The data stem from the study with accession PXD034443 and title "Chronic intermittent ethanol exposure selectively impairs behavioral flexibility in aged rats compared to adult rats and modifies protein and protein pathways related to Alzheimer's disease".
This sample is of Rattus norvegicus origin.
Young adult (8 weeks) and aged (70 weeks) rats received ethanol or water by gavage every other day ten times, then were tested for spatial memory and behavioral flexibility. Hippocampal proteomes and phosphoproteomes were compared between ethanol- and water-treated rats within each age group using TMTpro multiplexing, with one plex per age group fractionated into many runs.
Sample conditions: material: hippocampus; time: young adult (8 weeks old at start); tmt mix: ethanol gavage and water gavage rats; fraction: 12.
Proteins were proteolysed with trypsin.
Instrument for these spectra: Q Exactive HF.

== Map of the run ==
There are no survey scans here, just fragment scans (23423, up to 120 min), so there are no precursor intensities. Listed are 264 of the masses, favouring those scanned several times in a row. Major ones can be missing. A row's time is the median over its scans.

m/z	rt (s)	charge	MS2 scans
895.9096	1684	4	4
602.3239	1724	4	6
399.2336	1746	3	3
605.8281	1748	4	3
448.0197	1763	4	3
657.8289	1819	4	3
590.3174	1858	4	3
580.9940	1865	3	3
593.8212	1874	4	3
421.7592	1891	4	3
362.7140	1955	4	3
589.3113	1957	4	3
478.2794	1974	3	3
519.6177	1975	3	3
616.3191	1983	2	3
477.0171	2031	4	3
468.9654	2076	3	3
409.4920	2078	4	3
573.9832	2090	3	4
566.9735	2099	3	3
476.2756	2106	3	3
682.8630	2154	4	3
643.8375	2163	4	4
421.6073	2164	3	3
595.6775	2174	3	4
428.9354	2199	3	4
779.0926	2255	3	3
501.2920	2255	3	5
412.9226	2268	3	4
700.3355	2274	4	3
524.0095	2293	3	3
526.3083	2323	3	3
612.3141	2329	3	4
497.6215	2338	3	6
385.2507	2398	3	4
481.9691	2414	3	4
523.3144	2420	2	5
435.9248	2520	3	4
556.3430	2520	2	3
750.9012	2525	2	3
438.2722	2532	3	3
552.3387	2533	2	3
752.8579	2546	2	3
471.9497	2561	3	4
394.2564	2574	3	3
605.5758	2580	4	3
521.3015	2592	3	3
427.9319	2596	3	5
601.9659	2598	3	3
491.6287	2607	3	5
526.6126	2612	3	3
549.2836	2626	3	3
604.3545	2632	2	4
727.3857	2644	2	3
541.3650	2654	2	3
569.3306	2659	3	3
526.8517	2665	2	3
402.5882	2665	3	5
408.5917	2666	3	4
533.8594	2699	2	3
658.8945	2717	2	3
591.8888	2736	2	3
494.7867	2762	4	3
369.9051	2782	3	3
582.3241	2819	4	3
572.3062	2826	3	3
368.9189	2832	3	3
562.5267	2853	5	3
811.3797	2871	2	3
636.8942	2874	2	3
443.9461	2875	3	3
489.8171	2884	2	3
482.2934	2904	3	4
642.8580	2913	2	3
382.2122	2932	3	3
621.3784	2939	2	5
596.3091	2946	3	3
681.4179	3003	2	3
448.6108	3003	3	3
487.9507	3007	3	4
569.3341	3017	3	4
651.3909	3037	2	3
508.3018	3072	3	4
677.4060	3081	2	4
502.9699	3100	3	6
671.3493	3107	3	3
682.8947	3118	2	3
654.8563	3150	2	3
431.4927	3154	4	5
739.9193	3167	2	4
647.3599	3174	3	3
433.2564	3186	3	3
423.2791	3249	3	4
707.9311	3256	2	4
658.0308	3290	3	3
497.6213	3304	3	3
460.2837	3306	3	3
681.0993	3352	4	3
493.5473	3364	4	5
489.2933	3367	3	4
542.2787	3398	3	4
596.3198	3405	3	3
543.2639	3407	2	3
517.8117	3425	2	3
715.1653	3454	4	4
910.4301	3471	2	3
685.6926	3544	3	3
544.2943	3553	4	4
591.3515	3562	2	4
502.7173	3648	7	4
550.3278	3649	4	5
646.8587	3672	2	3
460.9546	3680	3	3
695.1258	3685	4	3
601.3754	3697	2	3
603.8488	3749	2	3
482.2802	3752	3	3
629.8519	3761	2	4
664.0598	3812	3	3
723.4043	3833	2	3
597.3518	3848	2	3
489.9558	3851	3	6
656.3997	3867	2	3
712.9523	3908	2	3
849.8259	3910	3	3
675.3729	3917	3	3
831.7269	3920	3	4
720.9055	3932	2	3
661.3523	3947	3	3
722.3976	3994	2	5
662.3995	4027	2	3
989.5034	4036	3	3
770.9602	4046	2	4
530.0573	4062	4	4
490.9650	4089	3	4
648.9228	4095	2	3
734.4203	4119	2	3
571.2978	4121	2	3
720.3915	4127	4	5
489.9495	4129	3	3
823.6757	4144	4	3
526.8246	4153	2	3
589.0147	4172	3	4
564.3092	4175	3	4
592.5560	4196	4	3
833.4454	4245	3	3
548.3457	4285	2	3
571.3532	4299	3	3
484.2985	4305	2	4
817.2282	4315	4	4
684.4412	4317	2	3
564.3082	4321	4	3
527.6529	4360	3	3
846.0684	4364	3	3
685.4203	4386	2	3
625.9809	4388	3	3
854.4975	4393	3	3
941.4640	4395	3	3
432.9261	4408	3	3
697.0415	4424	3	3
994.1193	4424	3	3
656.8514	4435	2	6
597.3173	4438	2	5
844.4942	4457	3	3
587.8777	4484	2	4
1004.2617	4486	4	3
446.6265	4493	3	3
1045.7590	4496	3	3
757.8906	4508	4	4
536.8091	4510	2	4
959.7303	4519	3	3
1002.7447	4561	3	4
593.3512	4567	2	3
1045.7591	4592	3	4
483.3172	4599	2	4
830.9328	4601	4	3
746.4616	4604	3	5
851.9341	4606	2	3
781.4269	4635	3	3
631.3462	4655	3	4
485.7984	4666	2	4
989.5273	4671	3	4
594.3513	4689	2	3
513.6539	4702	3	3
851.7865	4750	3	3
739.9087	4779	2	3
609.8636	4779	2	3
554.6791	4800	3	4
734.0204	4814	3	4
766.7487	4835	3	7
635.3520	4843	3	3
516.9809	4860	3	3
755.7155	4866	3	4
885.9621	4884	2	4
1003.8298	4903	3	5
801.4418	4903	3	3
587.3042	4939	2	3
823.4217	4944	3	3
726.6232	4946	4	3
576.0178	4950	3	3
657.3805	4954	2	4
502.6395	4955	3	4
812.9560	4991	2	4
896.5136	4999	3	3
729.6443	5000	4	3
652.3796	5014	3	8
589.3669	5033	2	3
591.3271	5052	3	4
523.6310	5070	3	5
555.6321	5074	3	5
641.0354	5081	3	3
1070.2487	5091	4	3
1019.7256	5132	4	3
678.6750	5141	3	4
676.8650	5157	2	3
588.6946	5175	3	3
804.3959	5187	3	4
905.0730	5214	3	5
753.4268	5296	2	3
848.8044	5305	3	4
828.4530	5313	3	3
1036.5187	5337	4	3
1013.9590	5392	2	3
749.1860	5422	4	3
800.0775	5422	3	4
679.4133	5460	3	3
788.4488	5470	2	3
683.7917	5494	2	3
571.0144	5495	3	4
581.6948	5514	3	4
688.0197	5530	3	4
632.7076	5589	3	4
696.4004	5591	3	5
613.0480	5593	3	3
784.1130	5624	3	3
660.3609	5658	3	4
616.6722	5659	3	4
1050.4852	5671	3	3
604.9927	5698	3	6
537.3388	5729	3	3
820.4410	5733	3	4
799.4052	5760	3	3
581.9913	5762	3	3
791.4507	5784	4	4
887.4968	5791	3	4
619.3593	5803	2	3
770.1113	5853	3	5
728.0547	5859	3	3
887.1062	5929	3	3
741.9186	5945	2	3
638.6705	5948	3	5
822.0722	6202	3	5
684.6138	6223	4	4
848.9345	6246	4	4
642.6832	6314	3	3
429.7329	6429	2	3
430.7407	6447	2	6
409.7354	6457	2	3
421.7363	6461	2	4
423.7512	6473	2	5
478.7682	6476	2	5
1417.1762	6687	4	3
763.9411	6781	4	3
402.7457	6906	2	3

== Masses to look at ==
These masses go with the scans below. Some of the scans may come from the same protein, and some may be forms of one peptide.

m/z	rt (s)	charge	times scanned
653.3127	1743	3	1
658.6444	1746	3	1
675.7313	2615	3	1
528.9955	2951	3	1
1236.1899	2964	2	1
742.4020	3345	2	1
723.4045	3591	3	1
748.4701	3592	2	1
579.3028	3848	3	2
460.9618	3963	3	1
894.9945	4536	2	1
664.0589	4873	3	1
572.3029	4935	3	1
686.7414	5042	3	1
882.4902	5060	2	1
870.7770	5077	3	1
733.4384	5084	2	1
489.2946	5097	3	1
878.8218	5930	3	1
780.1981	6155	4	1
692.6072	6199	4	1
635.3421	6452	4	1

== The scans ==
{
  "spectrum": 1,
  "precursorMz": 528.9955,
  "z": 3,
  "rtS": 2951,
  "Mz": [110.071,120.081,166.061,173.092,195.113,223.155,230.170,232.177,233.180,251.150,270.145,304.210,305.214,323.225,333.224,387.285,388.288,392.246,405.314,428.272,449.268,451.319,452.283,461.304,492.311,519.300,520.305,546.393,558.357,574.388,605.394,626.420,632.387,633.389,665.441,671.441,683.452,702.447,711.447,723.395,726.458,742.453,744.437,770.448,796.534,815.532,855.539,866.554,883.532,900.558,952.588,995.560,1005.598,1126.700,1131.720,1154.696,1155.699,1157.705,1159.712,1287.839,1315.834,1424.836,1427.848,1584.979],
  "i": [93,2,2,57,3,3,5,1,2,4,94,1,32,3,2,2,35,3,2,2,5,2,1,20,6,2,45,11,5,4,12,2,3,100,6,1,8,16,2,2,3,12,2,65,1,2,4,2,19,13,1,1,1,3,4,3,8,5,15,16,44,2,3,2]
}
Interpreted peaks:
173.09	y2
270.15	y3
702.45	y4
815.53	y5
952.59	y6
392.25	b1
449.27	b2
520.31	b3
633.39	b4
770.45	b5
883.53	b6
1315.83	b7
492.31	a3
605.39	a4
742.45	a5
855.54	a6
1287.84	a7
1584.98	p
195.11	internal PP
223.16	internal IH-CO
251.15	internal IH
546.39	internal LK(tmtpro)
683.45	internal HLK(tmtpro)
796.53	internal IHLK(tmtpro)
110.07	imm. H
305.21	whole tag
ID: (tmtpro)-SGAIHLK(tmtpro)PPG 99%
From: PHD finger protein 24 (Phf24, A0A8I6GMB9)

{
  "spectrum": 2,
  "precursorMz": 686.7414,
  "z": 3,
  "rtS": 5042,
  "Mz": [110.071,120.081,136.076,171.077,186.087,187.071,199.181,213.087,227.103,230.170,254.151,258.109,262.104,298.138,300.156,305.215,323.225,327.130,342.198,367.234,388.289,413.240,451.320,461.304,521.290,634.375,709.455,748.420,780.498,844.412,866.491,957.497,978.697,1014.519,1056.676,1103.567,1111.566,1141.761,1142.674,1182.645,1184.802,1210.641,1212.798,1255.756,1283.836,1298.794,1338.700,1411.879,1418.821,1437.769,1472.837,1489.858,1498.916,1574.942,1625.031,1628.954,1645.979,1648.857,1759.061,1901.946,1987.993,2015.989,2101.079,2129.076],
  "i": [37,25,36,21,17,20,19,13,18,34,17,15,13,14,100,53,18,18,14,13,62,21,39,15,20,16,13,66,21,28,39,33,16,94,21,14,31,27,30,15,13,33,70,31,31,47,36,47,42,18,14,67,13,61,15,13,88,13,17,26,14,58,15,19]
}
Interpreted peaks:
262.10	y2
866.49	y5
1298.79	y6
1411.88	y7
1574.94	y8
1645.98	y9
1759.06	y10
187.07	b2
300.16	b3
413.24	b4
1625.03	b9
1628.95	y9-NH3
709.46	internal YLK(tmtpro)
780.50	internal AYLK(tmtpro)
978.70	internal LK(tmtpro)K(tmtpro)
1141.76	internal YLK(tmtpro)K(tmtpro)
136.08	imm. Y
305.22	whole tag
ID: ADLIAYLK(tmtpro)K(tmtpro)ATNE 99%
From: Cytochrome c, somatic (Cycs, P62898)

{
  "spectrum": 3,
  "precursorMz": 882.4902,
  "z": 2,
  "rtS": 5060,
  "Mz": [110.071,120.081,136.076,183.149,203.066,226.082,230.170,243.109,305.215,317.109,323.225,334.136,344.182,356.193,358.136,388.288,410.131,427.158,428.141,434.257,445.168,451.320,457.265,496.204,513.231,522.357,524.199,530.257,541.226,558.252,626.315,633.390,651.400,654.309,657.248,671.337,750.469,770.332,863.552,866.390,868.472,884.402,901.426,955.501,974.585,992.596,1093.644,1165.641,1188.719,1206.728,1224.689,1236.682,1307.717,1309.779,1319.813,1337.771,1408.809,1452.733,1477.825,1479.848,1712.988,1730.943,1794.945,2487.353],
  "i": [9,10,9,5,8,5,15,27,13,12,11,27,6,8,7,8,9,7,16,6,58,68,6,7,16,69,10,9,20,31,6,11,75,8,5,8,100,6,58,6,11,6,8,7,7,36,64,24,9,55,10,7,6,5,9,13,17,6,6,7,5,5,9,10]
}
Interpreted peaks:
451.32	y1
522.36	y2
651.40	y3
750.47	y4
863.55	y5
992.60	y6
1093.64	y7
1206.73	y8
1319.81	y9
203.07	b2
317.11	b3
445.17	b4
558.25	b5
671.34	b6
901.43	b8
633.39	y3-H2O
974.59	y6-H2O
1188.72	y8-H2O
427.16	b4-H2O
428.14	b4-NH3
541.23	b5-NH3
654.31	b6-NH3
884.40	b8-NH3
530.26	a5
243.11	internal NQ
344.18	internal LTE
356.19	internal NQI
358.14	internal DNQ
457.27	internal ILTE
305.22	whole tag
ID: SDNQILTEIVEAK(tmtpro) 99%
From: Protein O-GlcNAcase (Oga, Q8VIJ5)

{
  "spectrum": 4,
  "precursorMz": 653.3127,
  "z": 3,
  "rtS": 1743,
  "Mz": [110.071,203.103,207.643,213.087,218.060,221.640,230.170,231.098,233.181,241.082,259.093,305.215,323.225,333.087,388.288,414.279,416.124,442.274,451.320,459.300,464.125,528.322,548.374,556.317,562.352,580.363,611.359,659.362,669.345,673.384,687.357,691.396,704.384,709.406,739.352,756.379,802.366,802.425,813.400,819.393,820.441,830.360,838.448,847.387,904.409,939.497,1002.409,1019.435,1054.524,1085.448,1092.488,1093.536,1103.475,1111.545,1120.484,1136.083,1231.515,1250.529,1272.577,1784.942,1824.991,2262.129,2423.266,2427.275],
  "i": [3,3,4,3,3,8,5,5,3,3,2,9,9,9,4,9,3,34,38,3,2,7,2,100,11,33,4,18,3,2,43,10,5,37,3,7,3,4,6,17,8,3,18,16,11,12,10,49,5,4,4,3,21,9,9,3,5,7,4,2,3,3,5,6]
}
Interpreted peaks:
451.32	y1
580.36	y2
709.41	y3
838.45	y4
939.50	y5
1054.52	y6
1111.55	y7
442.27	b1
221.64	b1++
556.32	b2
687.36	b3
847.39	b4
904.41	b5
1019.44	b6
1120.48	b7
562.35	y2-H2O
691.40	y3-H2O
820.44	y4-H2O
1093.54	y7-H2O
669.35	b3-H2O
830.36	b4-NH3
1002.41	b6-NH3
1231.52	b8-H2O
414.28	a1
528.32	a2
659.36	a3
819.39	a4
1092.49	a7
203.10	internal TE-CO
213.09	internal TE-H2O
218.06	internal C(cam)G
231.10	internal TE
241.08	internal EE-H2O
259.09	internal EE
333.09	internal C(cam)GD
464.13	internal MC(cam)GD
110.07	imm. H
305.22	whole tag
ID: (tmtpro)-HNMC(cam)GDTEEEK(tmtpro) 99%
From: Glutathione S-transferase Mu 5 (Gstm5, Q9Z1B2)

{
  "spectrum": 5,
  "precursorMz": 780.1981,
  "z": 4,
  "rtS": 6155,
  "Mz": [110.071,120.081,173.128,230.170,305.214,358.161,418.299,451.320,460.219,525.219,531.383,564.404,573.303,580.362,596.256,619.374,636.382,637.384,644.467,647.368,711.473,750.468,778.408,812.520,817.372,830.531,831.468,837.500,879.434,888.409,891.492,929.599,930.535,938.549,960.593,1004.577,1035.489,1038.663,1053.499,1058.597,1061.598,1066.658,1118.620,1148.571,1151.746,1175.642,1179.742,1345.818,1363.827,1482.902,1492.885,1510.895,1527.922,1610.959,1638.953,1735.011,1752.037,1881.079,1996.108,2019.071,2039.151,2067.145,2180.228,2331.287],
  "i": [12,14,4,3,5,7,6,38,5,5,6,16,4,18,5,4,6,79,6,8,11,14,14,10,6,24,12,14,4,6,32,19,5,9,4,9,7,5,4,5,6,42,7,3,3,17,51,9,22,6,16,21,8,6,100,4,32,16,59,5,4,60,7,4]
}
Interpreted peaks:
451.32	y1
580.36	y2
637.38	y3
750.47	y4
837.50	y5
938.55	y6
418.30	b1
531.38	b2
644.47	b3
830.53	b5
929.60	b6
1066.66	b7
1179.74	b8
1363.83	b10
1510.90	b11
1638.95	b12
1752.04	b13
1881.08	b14
1996.11	b15
2067.15	b16
2180.23	b17
619.37	y3-H2O
812.52	b5-H2O
1345.82	b10-H2O
1492.89	b11-H2O
1735.01	b13-NH3
1175.64	b19-H2O++
1038.66	a7
1151.75	a8
1482.90	a11
1610.96	a12
2039.15	a16
358.16	internal LED
460.22	internal PSFQ
573.30	internal PSFQL
110.07	imm. H
120.08	imm. F
305.21	whole tag
ID: (tmtpro)-ILLADVHLPSFQLEDALTSIGEK(tmtpro) 99%
From: T-complex 11 like 1 (Tcp11l1, A0A8I5ZPS2)

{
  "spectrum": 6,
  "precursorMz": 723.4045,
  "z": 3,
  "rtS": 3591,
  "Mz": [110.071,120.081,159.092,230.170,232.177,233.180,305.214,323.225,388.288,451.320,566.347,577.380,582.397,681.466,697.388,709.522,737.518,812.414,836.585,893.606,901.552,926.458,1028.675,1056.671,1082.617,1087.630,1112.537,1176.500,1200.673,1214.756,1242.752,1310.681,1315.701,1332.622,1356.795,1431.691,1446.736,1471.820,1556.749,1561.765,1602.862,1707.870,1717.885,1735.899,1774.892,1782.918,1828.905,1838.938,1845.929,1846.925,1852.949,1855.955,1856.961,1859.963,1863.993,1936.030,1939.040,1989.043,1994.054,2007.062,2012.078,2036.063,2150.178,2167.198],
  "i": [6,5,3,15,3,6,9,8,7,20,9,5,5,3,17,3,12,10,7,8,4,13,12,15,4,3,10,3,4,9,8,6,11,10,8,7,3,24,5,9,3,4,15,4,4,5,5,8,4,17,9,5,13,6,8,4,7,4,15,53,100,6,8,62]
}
Interpreted peaks:
451.32	y1
566.35	y2
697.39	y3
812.41	y4
926.46	y5
1112.54	y6
1332.62	y8
1431.69	y9
737.52	b1
836.59	b2
893.61	b3
1056.67	b4
1242.75	b5
1356.80	b6
1471.82	b7
1602.86	b8
1717.89	b9
709.52	a1
1028.68	a4
1214.76	a5
159.09	imm. W
305.21	whole tag
ID: (tmtpro)-K(tmtpro)VGYWNDMDK(tmtpro) 99%
From: Glutamate receptor 4 (Gria4, P19493)

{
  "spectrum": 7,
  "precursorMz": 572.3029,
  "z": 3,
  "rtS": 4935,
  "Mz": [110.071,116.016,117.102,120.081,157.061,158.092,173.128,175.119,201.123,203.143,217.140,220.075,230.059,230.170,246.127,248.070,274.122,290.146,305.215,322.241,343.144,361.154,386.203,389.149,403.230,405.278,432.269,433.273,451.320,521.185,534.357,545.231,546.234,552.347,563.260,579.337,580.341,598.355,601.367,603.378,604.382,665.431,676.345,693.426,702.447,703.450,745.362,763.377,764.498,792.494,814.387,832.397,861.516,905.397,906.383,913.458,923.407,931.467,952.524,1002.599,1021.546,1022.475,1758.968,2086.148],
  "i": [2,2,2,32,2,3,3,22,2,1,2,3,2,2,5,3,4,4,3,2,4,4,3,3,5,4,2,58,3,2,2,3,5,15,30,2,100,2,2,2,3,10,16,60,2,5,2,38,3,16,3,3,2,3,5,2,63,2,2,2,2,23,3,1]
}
Interpreted peaks:
175.12	y1
290.15	y2
403.23	y3
563.26	y4
676.35	y5
763.38	y6
923.41	y7
1022.48	y8
433.27	b1
580.34	b2
693.43	b3
792.49	b4
952.52	b5
158.09	y1-NH3
386.20	y3-NH3
546.23	y4-NH3
745.36	y6-H2O
905.40	y7-H2O
906.38	y7-NH3
1021.55	b6-H2O
405.28	a1
552.35	a2
665.43	a3
764.50	a4
173.13	internal SI-CO
201.12	internal SI
220.08	internal C(cam)S-CO
230.06	internal C(cam)S-H2O
246.13	internal IC(cam)-CO
248.07	internal C(cam)S
274.12	internal IC(cam)
343.14	internal C(cam)SI-H2O
361.15	internal C(cam)SI
389.15	internal C(cam)LD
521.19	internal C(cam)SIC(cam)
120.08	imm. F
305.22	whole tag
ID: (tmtpro)-QFLVC(cam)SIC(cam)LDR 99%
From: Tripartite motif-containing protein 3 (Trim3, O70277)

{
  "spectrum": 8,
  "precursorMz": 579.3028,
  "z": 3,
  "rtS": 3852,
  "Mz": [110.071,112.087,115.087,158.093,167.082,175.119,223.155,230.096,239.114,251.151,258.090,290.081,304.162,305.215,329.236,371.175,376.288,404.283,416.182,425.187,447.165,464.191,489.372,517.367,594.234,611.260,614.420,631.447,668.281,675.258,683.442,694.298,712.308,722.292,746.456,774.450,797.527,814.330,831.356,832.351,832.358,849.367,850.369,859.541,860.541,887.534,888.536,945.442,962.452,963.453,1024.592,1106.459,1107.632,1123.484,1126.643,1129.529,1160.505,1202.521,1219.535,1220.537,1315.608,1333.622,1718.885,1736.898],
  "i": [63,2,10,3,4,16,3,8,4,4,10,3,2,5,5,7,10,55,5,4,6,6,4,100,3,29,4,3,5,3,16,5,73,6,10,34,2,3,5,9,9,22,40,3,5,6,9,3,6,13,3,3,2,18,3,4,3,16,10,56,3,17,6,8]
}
Interpreted peaks:
175.12	y1
304.16	y2
464.19	y3
611.26	y4
712.31	y5
849.37	y6
425.19	y6++
962.45	y7
1219.54	y9
404.28	b1
517.37	b2
614.42	b3
774.45	b4
887.53	b5
1024.59	b6
158.09	y1-NH3
447.17	y3-NH3
594.23	y4-NH3
694.30	y5-H2O
831.36	y6-H2O
416.18	y6-H2O++
1107.63	b7-H2O
376.29	a1
489.37	a2
746.46	a4
859.54	a5
223.16	internal LH-CO
230.10	internal PC(cam)-CO
239.11	internal HT
251.15	internal LH
258.09	internal PC(cam)
290.08	internal C(cam)E
371.18	internal LPC(cam)
110.07	imm. H
112.09	imm. R-NH3
305.22	whole tag
ID: (tmtpro)-VLPC(cam)LHTFC(cam)ER 99%
From: Tripartite motif-containing protein 3 (Trim3, O70277) (or a close relative)

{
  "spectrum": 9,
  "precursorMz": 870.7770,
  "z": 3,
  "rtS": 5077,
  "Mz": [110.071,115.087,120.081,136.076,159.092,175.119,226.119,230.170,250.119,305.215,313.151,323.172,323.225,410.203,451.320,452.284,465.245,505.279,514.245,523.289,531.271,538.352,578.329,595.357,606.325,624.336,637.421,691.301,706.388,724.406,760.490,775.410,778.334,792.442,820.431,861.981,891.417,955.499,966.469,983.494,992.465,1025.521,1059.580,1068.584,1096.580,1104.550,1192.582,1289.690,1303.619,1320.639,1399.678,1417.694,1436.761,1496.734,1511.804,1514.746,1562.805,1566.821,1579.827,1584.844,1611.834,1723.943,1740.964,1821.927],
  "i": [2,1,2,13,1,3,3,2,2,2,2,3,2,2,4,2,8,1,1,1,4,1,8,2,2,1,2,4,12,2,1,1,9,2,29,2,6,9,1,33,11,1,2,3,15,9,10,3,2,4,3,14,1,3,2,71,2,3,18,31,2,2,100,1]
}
Interpreted peaks:
175.12	y1
531.27	y4
691.30	y5
778.33	y6
891.42	y7
992.47	y8
1192.58	y10
1320.64	y11
1417.69	y12
1514.75	y13
465.25	b1
578.33	b2
706.39	b3
820.43	b4
983.49	b5
1096.58	b6
514.25	y4-NH3
1303.62	y11-NH3
1399.68	y12-H2O
1496.73	y13-H2O
966.47	b5-NH3
792.44	a4
955.50	a5
1068.58	a6
226.12	internal PQ
313.15	internal PQS
323.17	internal PPQ
410.20	internal PPQS
523.29	internal PPQSL
624.34	internal PPQSLT
136.08	imm. Y
305.22	whole tag
ID: (tmtpro)-C(cam)LQNYIPPQSLTLSC(cam)PVC(cam)R 99%
From: Tripartite motif-containing protein 3 (Trim3, O70277)

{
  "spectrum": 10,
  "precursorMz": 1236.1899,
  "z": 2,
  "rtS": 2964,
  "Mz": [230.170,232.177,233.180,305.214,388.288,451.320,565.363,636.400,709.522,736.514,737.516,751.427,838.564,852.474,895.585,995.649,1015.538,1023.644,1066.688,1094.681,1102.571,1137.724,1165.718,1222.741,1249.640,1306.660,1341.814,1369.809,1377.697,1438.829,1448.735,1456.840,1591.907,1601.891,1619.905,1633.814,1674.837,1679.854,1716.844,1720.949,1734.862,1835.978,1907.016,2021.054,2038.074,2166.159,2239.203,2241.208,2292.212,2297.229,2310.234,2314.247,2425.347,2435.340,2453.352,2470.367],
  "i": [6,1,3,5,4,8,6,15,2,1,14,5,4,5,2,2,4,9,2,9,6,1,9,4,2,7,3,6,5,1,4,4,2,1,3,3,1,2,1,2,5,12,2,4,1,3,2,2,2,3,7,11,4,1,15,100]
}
Interpreted peaks:
451.32	y1
565.36	y2
636.40	y3
751.43	y4
852.47	y5
1015.54	y6
1102.57	y7
1249.64	y8
1306.66	y9
1377.70	y10
1448.74	y11
1633.81	y13
1734.86	y14
737.52	b1
838.56	b2
895.59	b3
1023.64	b4
1094.68	b5
1165.72	b6
1222.74	b7
1369.81	b8
1456.84	b9
1619.91	b10
1720.95	b11
1835.98	b12
1907.02	b13
2021.05	b14
1716.84	y14-H2O
1438.83	b9-H2O
1601.89	b10-H2O
709.52	a1
995.65	a4
1066.69	a5
1137.72	a6
1341.81	a8
1591.91	a10
305.21	whole tag
ID: (tmtpro)-K(tmtpro)TGQAAGFSYTDANK(tmtpro) 99%
From: Cytochrome c, somatic (Cycs, P62898)

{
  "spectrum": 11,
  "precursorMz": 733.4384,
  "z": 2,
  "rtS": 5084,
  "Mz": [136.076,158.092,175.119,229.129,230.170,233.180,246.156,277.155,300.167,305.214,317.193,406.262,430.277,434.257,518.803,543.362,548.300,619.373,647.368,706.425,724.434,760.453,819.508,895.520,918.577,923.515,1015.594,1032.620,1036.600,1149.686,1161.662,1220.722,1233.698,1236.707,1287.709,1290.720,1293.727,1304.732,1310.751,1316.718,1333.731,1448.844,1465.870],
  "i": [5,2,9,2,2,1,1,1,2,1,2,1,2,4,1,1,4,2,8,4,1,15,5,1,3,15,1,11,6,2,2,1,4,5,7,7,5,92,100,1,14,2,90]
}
Interpreted peaks:
175.12	y1
246.16	y2
317.19	y3
430.28	y4
543.36	y5
706.43	y6
819.51	y7
918.58	y8
1032.62	y9
434.26	b1
548.30	b2
647.37	b3
760.45	b4
923.52	b5
1036.60	b6
1149.69	b7
1220.72	b8
158.09	y1-NH3
229.13	y2-NH3
300.17	y3-NH3
1015.59	y9-NH3
406.26	a1
619.37	a3
895.52	a5
724.43	p-H2O++
1465.87	p
136.08	imm. Y
305.21	whole tag
ID: (tmtpro)-ENVIYILAAR 99%
From: PHD finger protein 24 (Phf24, A0A8I6GMB9)

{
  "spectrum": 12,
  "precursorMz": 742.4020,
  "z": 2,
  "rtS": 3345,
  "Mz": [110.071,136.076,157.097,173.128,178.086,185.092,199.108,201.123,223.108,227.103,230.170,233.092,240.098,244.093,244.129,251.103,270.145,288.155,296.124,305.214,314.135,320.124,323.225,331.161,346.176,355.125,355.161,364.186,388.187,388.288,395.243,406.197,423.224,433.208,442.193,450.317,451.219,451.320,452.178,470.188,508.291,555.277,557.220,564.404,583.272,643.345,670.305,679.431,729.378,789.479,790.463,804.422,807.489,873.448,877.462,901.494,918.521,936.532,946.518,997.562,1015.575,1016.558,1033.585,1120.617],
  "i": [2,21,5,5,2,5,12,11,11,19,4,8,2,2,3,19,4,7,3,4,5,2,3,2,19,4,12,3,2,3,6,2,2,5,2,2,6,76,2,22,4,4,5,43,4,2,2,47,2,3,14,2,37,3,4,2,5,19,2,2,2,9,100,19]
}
Interpreted peaks:
451.32	y1
564.40	y2
679.43	y3
807.49	y4
936.53	y5
1033.59	y6
1120.62	y7
251.10	b2
364.19	b3
451.22	b4
789.48	y4-H2O
790.46	y4-NH3
918.52	y5-H2O
1015.58	y6-H2O
1016.56	y6-NH3
508.29	y6-H2O++
233.09	b2-H2O
346.18	b3-H2O
433.21	b4-H2O
223.11	a2
423.22	a4
157.10	internal SP-CO
173.13	internal SL-CO
185.09	internal SP
199.11	internal PE-CO
201.12	internal SL
227.10	internal PE
244.09	internal QD
270.15	internal SLS-H2O
288.16	internal SLS
296.12	internal SPE-H2O
314.14	internal SPE
355.16	internal PEQ
442.19	internal SPEQ
470.19	internal PEQD
583.27	internal PEQDI
136.08	imm. Y
305.21	whole tag
ID: YSLSPEQDIK(tmtpro) 99%
From: Acyl-CoA thioesterase 9 (Acot9, Q5U2X8)

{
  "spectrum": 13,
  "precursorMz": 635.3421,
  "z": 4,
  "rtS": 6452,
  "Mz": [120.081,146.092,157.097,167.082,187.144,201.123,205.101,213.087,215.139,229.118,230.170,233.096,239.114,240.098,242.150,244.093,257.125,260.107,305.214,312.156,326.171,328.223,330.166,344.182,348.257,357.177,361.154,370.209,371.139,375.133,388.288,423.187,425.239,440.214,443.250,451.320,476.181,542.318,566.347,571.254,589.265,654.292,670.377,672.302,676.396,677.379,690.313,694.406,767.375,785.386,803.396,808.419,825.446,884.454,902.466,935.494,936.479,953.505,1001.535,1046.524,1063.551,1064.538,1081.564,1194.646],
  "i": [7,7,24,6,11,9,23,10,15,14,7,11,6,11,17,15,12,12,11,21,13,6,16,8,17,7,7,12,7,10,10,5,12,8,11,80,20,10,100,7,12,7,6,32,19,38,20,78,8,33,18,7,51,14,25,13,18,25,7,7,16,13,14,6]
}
Interpreted peaks: none made
ID: no confident match

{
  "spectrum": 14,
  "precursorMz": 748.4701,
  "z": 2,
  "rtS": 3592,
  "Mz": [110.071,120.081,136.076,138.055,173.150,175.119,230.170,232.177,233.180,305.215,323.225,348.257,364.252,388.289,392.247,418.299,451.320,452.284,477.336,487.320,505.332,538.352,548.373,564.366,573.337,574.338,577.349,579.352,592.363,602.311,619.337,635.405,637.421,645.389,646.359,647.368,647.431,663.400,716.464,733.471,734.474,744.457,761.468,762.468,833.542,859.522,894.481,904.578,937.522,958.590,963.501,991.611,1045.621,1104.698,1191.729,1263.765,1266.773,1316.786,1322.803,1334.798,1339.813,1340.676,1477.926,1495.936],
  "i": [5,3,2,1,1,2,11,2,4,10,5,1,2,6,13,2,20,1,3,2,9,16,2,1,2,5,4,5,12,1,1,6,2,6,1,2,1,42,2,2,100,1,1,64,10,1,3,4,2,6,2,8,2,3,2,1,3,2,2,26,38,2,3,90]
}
Interpreted peaks:
451.32	y1
538.35	y2
637.42	y3
734.47	y4
833.54	y5
904.58	y6
991.61	y7
1104.70	y8
392.25	b1
505.33	b2
592.36	b3
663.40	b4
762.47	b5
859.52	b6
958.59	b7
1045.62	b8
716.46	y4-H2O
487.32	b2-H2O
645.39	b4-H2O
744.46	b5-H2O
364.25	a1
477.34	a2
564.37	a3
635.41	a4
1495.94	p
305.22	whole tag
ID: (tmtpro)-SISAVPVSK(tmtpro) 99%
From: Probable arginine--tRNA ligase, mitochondrial (Rars2, B0BNA3)

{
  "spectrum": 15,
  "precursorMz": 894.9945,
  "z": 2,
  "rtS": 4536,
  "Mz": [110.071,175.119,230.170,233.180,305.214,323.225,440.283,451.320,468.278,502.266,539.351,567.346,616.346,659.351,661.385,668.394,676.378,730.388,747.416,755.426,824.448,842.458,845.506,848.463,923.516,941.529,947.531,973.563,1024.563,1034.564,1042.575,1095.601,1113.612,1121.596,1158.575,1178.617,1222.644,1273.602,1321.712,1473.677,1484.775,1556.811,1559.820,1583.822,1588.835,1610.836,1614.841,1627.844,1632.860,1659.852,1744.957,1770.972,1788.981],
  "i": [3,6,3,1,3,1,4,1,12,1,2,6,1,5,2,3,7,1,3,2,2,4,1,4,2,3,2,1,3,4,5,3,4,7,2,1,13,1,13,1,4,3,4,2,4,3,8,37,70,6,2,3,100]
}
Interpreted peaks:
175.12	y1
676.38	y6
747.42	y7
848.46	y8
947.53	y9
1034.56	y10
1121.60	y11
1222.64	y12
1321.71	y13
468.28	b1
567.35	b2
668.39	b3
755.43	b4
842.46	b5
941.53	b6
1042.58	b7
1113.61	b8
659.35	y6-NH3
730.39	y7-NH3
824.45	b5-H2O
923.52	b6-H2O
1024.56	b7-H2O
1095.60	b8-H2O
440.28	a1
539.35	a2
1788.98	p
502.27	internal PGSFL
305.21	whole tag
ID: (tmtpro)-YVTSSVTAPGSFLR 99%
From: Inactive hydroxysteroid dehydrogenase-like protein 1 (Hsdl1, Q4V8B7)

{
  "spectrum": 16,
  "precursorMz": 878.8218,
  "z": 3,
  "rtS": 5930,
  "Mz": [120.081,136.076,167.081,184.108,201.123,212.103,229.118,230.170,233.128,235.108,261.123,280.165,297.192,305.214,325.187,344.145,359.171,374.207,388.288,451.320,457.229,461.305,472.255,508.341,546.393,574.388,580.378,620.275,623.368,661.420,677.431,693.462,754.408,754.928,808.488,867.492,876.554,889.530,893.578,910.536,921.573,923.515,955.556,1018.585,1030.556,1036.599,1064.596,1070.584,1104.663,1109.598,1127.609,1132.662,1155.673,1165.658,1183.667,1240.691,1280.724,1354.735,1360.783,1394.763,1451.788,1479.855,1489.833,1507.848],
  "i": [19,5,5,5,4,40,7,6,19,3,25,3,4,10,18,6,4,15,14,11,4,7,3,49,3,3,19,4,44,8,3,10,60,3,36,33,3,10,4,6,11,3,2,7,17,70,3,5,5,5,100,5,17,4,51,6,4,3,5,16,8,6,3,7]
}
Interpreted peaks:
451.32	y1
508.34	y2
623.37	y3
754.41	y4
867.49	y5
1030.56	y6
1127.61	y7
1240.69	y8
1354.74	y9
1451.79	y10
580.38	b2
693.46	b3
808.49	b4
921.57	b5
1036.60	b6
1183.67	b7
1280.72	b8
1394.76	b9
1507.85	b10
1109.60	y7-H2O
1018.59	b6-H2O
1165.66	b7-H2O
1489.83	b10-H2O
893.58	a5
1155.67	a7
1479.86	a10
184.11	internal PN-CO
201.12	internal LD-CO
212.10	internal PN
229.12	internal LD
233.13	internal PY-CO
261.12	internal PY
325.19	internal PNL
344.15	internal DLD
359.17	internal FPN
374.21	internal LPY
457.23	internal LDLD
472.26	internal FPNL
546.39	internal K(tmtpro)L
620.28	internal PYLMD
661.42	internal K(tmtpro)LD
120.08	imm. F
136.08	imm. Y
305.21	whole tag
ID: FK(tmtpro)LDLDFPNLPYLMDGK(tmtpro) 99%
From: Glutathione S-transferase Mu 5 (Gstm5, Q9Z1B2)

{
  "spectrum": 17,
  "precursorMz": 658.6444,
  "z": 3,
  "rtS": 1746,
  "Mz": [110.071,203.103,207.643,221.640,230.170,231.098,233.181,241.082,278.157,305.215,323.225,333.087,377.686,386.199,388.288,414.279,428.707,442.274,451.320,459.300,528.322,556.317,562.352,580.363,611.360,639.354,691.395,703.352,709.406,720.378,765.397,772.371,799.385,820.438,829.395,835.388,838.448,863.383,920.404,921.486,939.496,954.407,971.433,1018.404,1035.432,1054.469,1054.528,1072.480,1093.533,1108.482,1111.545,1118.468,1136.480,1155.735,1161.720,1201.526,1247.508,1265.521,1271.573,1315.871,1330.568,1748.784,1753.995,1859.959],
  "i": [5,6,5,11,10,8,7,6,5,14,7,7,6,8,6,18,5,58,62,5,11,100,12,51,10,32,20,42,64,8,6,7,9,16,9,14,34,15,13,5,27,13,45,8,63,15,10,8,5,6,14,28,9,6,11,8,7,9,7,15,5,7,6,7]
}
Compared with scan 4, this peptide measures about 16.00 Da heavier. Recurring here: that scan's b2, y1, y2, y3, y4, y5, y6 and y7. Moved by the same mass: that scan's b3 to 703.35, b4 to 863.38, b5 to 920.40, b6 to 1035.43, b7 to 1136.48.
Interpreted peaks:
451.32	y1
580.36	y2
709.41	y3
838.45	y4
939.50	y5
1054.53	y6
1111.55	y7
1271.57	y8
442.27	b1
221.64	b1++
556.32	b2
703.35	b3
863.38	b4
920.40	b5
1035.43	b6
1136.48	b7
1265.52	b8
562.35	y2-H2O
691.40	y3-H2O
820.44	y4-H2O
921.49	y5-H2O
1093.53	y7-H2O
639.35	b3-CH4SO
799.39	b4-CH4SO
971.43	b6-CH4SO
1018.40	b6-NH3
1072.48	b7-CH4SO
1118.47	b7-H2O
1201.53	b8-CH4SO
1247.51	b8-H2O
1330.57	b9-CH4SO
414.28	a1
528.32	a2
835.39	a4
1108.48	a7
203.10	internal TE-CO
231.10	internal TE
333.09	internal C(cam)GD
110.07	imm. H
305.22	whole tag
ID: (tmtpro)-HNM(ox)C(cam)GDTEEEK(tmtpro) 99%
From: Glutathione S-transferase Mu 5 (Gstm5, Q9Z1B2)

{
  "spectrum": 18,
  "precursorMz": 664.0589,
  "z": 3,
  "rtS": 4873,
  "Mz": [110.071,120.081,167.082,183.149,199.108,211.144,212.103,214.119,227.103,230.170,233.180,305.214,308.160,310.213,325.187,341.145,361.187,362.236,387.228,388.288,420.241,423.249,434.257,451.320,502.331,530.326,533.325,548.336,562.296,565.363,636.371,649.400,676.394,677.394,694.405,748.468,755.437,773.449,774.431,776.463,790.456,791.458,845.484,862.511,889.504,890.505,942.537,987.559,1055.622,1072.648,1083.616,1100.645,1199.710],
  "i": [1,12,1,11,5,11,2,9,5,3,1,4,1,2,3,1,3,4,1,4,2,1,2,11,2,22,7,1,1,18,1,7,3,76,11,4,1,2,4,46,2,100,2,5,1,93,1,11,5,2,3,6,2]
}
Interpreted peaks:
451.32	y1
565.36	y2
694.41	y3
791.46	y4
362.24	b1
530.33	b3
677.39	b4
776.46	b5
890.51	b6
987.56	b7
1100.65	b8
1199.71	b9
548.34	y2-NH3
676.39	y3-H2O
773.45	y4-H2O
774.43	y4-NH3
387.23	y4-H2O++
1083.62	b8-NH3
502.33	a3
649.40	a4
748.47	a5
862.51	a6
1072.65	a8
183.15	internal PL-CO
199.11	internal PE-CO
211.14	internal PL
212.10	internal NP
214.12	internal VN
227.10	internal PE
310.21	internal PLV
325.19	internal NPL
341.15	internal PEN
361.19	internal FVN
120.08	imm. F
305.21	whole tag
ID: (tmtpro)-GPAFVNPLVPENK(tmtpro) 99%
From: Acyl-CoA thioesterase 9 (Acot9, Q5U2X8)

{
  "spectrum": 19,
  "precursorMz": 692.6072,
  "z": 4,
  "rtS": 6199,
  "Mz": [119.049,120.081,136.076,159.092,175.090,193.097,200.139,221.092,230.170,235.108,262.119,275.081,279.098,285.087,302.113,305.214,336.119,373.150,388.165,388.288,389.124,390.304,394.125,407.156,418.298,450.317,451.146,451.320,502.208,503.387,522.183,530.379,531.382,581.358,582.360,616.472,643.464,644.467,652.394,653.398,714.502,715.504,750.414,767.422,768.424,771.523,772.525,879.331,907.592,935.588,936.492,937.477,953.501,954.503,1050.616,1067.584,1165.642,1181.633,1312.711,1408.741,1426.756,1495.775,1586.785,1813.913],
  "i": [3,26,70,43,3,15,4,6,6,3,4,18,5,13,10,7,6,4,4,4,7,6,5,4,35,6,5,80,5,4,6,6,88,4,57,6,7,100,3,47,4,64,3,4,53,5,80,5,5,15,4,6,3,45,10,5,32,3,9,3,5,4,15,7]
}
Interpreted peaks:
451.32	y1
582.36	y2
653.40	y3
768.42	y4
954.50	y5
1067.58	y6
1181.63	y7
418.30	b1
531.38	b2
644.47	b3
715.50	b4
772.53	b5
935.59	b6
1050.62	b7
1165.64	b8
1312.71	b9
1426.76	b10
1586.79	b11
1813.91	b13
750.41	y4-H2O
936.49	y5-H2O
937.48	y5-NH3
1408.74	b10-H2O
390.30	a1
503.39	a2
616.47	a3
907.59	a6
193.10	internal GY-CO
221.09	internal GY
262.12	internal FN
275.08	internal NC(cam)
279.10	internal YD
302.11	internal WD
336.12	internal GYD
373.15	internal WDA
388.17	internal C(cam)NI
389.12	internal NC(cam)N
394.13	internal YDD
407.16	internal AGYD
451.15	internal GYDD
502.21	internal NC(cam)NI
120.08	imm. F
136.08	imm. Y
159.09	imm. W
305.21	whole tag
ID: (tmtpro)-LLLAGYDDFNC(cam)NIWDAMK(tmtpro) 99%
From: Guanine nucleotide-binding protein G(I)/G(S)/G(T) subunit beta-2 (Gnb2, P54313)

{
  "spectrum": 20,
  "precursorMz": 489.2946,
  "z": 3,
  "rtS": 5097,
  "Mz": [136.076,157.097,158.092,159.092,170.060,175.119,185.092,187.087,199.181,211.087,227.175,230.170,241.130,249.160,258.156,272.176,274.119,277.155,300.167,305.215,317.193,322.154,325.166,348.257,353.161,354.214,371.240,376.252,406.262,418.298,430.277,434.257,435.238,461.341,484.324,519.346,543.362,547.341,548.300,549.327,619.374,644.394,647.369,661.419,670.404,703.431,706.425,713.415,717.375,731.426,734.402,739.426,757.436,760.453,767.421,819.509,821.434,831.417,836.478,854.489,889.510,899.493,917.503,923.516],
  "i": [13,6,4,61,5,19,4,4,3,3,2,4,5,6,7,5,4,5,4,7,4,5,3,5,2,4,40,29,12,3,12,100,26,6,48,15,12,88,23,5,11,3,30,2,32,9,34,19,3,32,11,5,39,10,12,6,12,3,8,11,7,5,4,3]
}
The same neutral mass as scan 11, in a different charge state and at about the same time. Recurring here: that scan's b4, b5, y1, y3, y4, y5, y6 and y7.
Interpreted peaks:
175.12	y1
317.19	y3
430.28	y4
543.36	y5
706.43	y6
819.51	y7
434.26	b1
548.30	b2
647.37	b3
760.45	b4
923.52	b5
158.09	y1-NH3
300.17	y3-NH3
406.26	a1
619.37	a3
136.08	imm. Y
305.22	whole tag
ID: (tmtpro)-ENVIYILAAR 99%
From: PHD finger protein 24 (Phf24, A0A8I6GMB9)

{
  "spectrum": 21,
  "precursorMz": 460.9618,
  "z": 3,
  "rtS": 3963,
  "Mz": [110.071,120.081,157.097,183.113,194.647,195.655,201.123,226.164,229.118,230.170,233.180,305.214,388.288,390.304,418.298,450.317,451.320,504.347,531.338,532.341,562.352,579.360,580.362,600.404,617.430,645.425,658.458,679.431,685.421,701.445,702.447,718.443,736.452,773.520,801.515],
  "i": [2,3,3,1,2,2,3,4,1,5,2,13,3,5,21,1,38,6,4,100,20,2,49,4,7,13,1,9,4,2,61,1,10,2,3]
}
Interpreted peaks:
451.32	y1
226.16	y1++
580.36	y2
679.43	y3
736.45	y4
418.30	b1
532.34	b2
645.43	b3
702.45	b4
801.52	b5
562.35	y2-H2O
718.44	y4-H2O
685.42	b4-NH3
390.30	a1
504.35	a2
617.43	a3
773.52	a5
157.10	internal GV
201.12	internal VE-CO
229.12	internal VE
305.21	whole tag
ID: (tmtpro)-LNIGVEK(tmtpro) 99%
From: Sphingosine 1-phosphate receptor 1 (S1pr1, P48303)

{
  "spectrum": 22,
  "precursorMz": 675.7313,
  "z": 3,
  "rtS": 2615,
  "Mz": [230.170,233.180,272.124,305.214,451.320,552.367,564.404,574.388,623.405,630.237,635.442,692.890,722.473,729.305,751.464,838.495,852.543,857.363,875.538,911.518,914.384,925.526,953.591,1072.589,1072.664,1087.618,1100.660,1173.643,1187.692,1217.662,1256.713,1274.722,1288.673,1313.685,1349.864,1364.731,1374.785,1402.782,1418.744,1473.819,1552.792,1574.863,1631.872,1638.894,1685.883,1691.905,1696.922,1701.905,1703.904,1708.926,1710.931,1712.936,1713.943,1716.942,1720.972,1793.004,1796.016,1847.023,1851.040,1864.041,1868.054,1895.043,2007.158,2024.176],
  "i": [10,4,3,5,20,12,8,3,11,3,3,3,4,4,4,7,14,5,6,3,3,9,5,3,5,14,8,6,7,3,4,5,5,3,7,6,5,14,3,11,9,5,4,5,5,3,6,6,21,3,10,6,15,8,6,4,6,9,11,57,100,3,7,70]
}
Interpreted peaks:
451.32	y1
552.37	y2
623.41	y3
751.46	y4
838.50	y5
925.53	y6
1072.59	y7
1173.64	y8
1288.67	y9
852.54	b2
953.59	b3
1100.66	b4
1187.69	b5
1274.72	b6
1402.78	b7
1473.82	b8
1574.86	b9
1256.71	b6-H2O
692.89	b7-H2O++
1072.66	a4
1374.79	a7
305.21	whole tag
ID: (tmtpro)-K(tmtpro)DTFSSQATK(tmtpro) 99%
From: WD repeat-containing protein 91 (Wdr91, B2RYI0)

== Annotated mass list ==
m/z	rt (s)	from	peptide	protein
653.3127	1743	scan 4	(tmtpro)-HNMC(cam)GDTEEEK(tmtpro)	Gstm5
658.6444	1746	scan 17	(tmtpro)-HNM(ox)C(cam)GDTEEEK(tmtpro)	Gstm5
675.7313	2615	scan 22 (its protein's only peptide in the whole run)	(tmtpro)-K(tmtpro)DTFSSQATK(tmtpro)	Wdr91 (rests on one peptide)
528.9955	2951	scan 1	(tmtpro)-SGAIHLK(tmtpro)PPG	Phf24
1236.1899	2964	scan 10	(tmtpro)-K(tmtpro)TGQAAGFSYTDANK(tmtpro)	Cycs
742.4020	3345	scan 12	YSLSPEQDIK(tmtpro)	Acot9
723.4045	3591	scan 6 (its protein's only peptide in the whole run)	(tmtpro)-K(tmtpro)VGYWNDMDK(tmtpro)	Gria4 (rests on one peptide)
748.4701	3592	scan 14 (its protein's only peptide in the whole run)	(tmtpro)-SISAVPVSK(tmtpro)	Rars2 (rests on one peptide)
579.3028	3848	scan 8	(tmtpro)-VLPC(cam)LHTFC(cam)ER	Trim3 (or a close relative)
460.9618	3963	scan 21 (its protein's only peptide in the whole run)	(tmtpro)-LNIGVEK(tmtpro)	S1pr1 (rests on one peptide)
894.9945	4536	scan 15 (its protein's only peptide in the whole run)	(tmtpro)-YVTSSVTAPGSFLR	Hsdl1 (rests on one peptide)
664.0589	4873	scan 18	(tmtpro)-GPAFVNPLVPENK(tmtpro)	Acot9
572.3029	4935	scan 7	(tmtpro)-QFLVC(cam)SIC(cam)LDR	Trim3
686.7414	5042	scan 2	ADLIAYLK(tmtpro)K(tmtpro)ATNE	Cycs
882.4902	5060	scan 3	SDNQILTEIVEAK(tmtpro)	Oga
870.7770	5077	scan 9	(tmtpro)-C(cam)LQNYIPPQSLTLSC(cam)PVC(cam)R	Trim3
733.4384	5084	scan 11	(tmtpro)-ENVIYILAAR	Phf24
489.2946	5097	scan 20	(tmtpro)-ENVIYILAAR	Phf24
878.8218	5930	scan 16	FK(tmtpro)LDLDFPNLPYLMDGK(tmtpro)	Gstm5
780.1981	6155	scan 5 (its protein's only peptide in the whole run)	(tmtpro)-ILLADVHLPSFQLEDALTSIGEK(tmtpro)	Tcp11l1 (rests on one peptide)
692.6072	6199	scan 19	(tmtpro)-LLLAGYDDFNC(cam)NIWDAMK(tmtpro)	Gnb2
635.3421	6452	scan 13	no label	-

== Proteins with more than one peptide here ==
- Scans 1, 11 and 20: 2 peptides of PHD finger protein 24 (Phf24, A0A8I6GMB9). These scans cover residues 379-388 and 391-400 of its 400 residues.
- Scans 2 and 10: 2 peptides of Cytochrome c, somatic (Cycs, P62898). These scans cover residues 40-54 and 93-105 of its 105 residues.
- Scans 4, 16 and 17: 2 peptides of Glutathione S-transferase Mu 5 (Gstm5, Q9Z1B2). These scans cover residues 55-71 and 88-98 of its 225 residues.
- Scans 7, 8 and 9: 3 peptides of Tripartite motif-containing protein 3 (Trim3, O70277). These scans cover residues 18-28 and 34-63 of its 744 residues. 1 of the peptides could also come from a close relative.
- Scans 12 and 18: 2 peptides of Acyl-CoA thioesterase 9 (Acot9, Q5U2X8). These scans cover residues 156-165 and 212-224 of its 439 residues.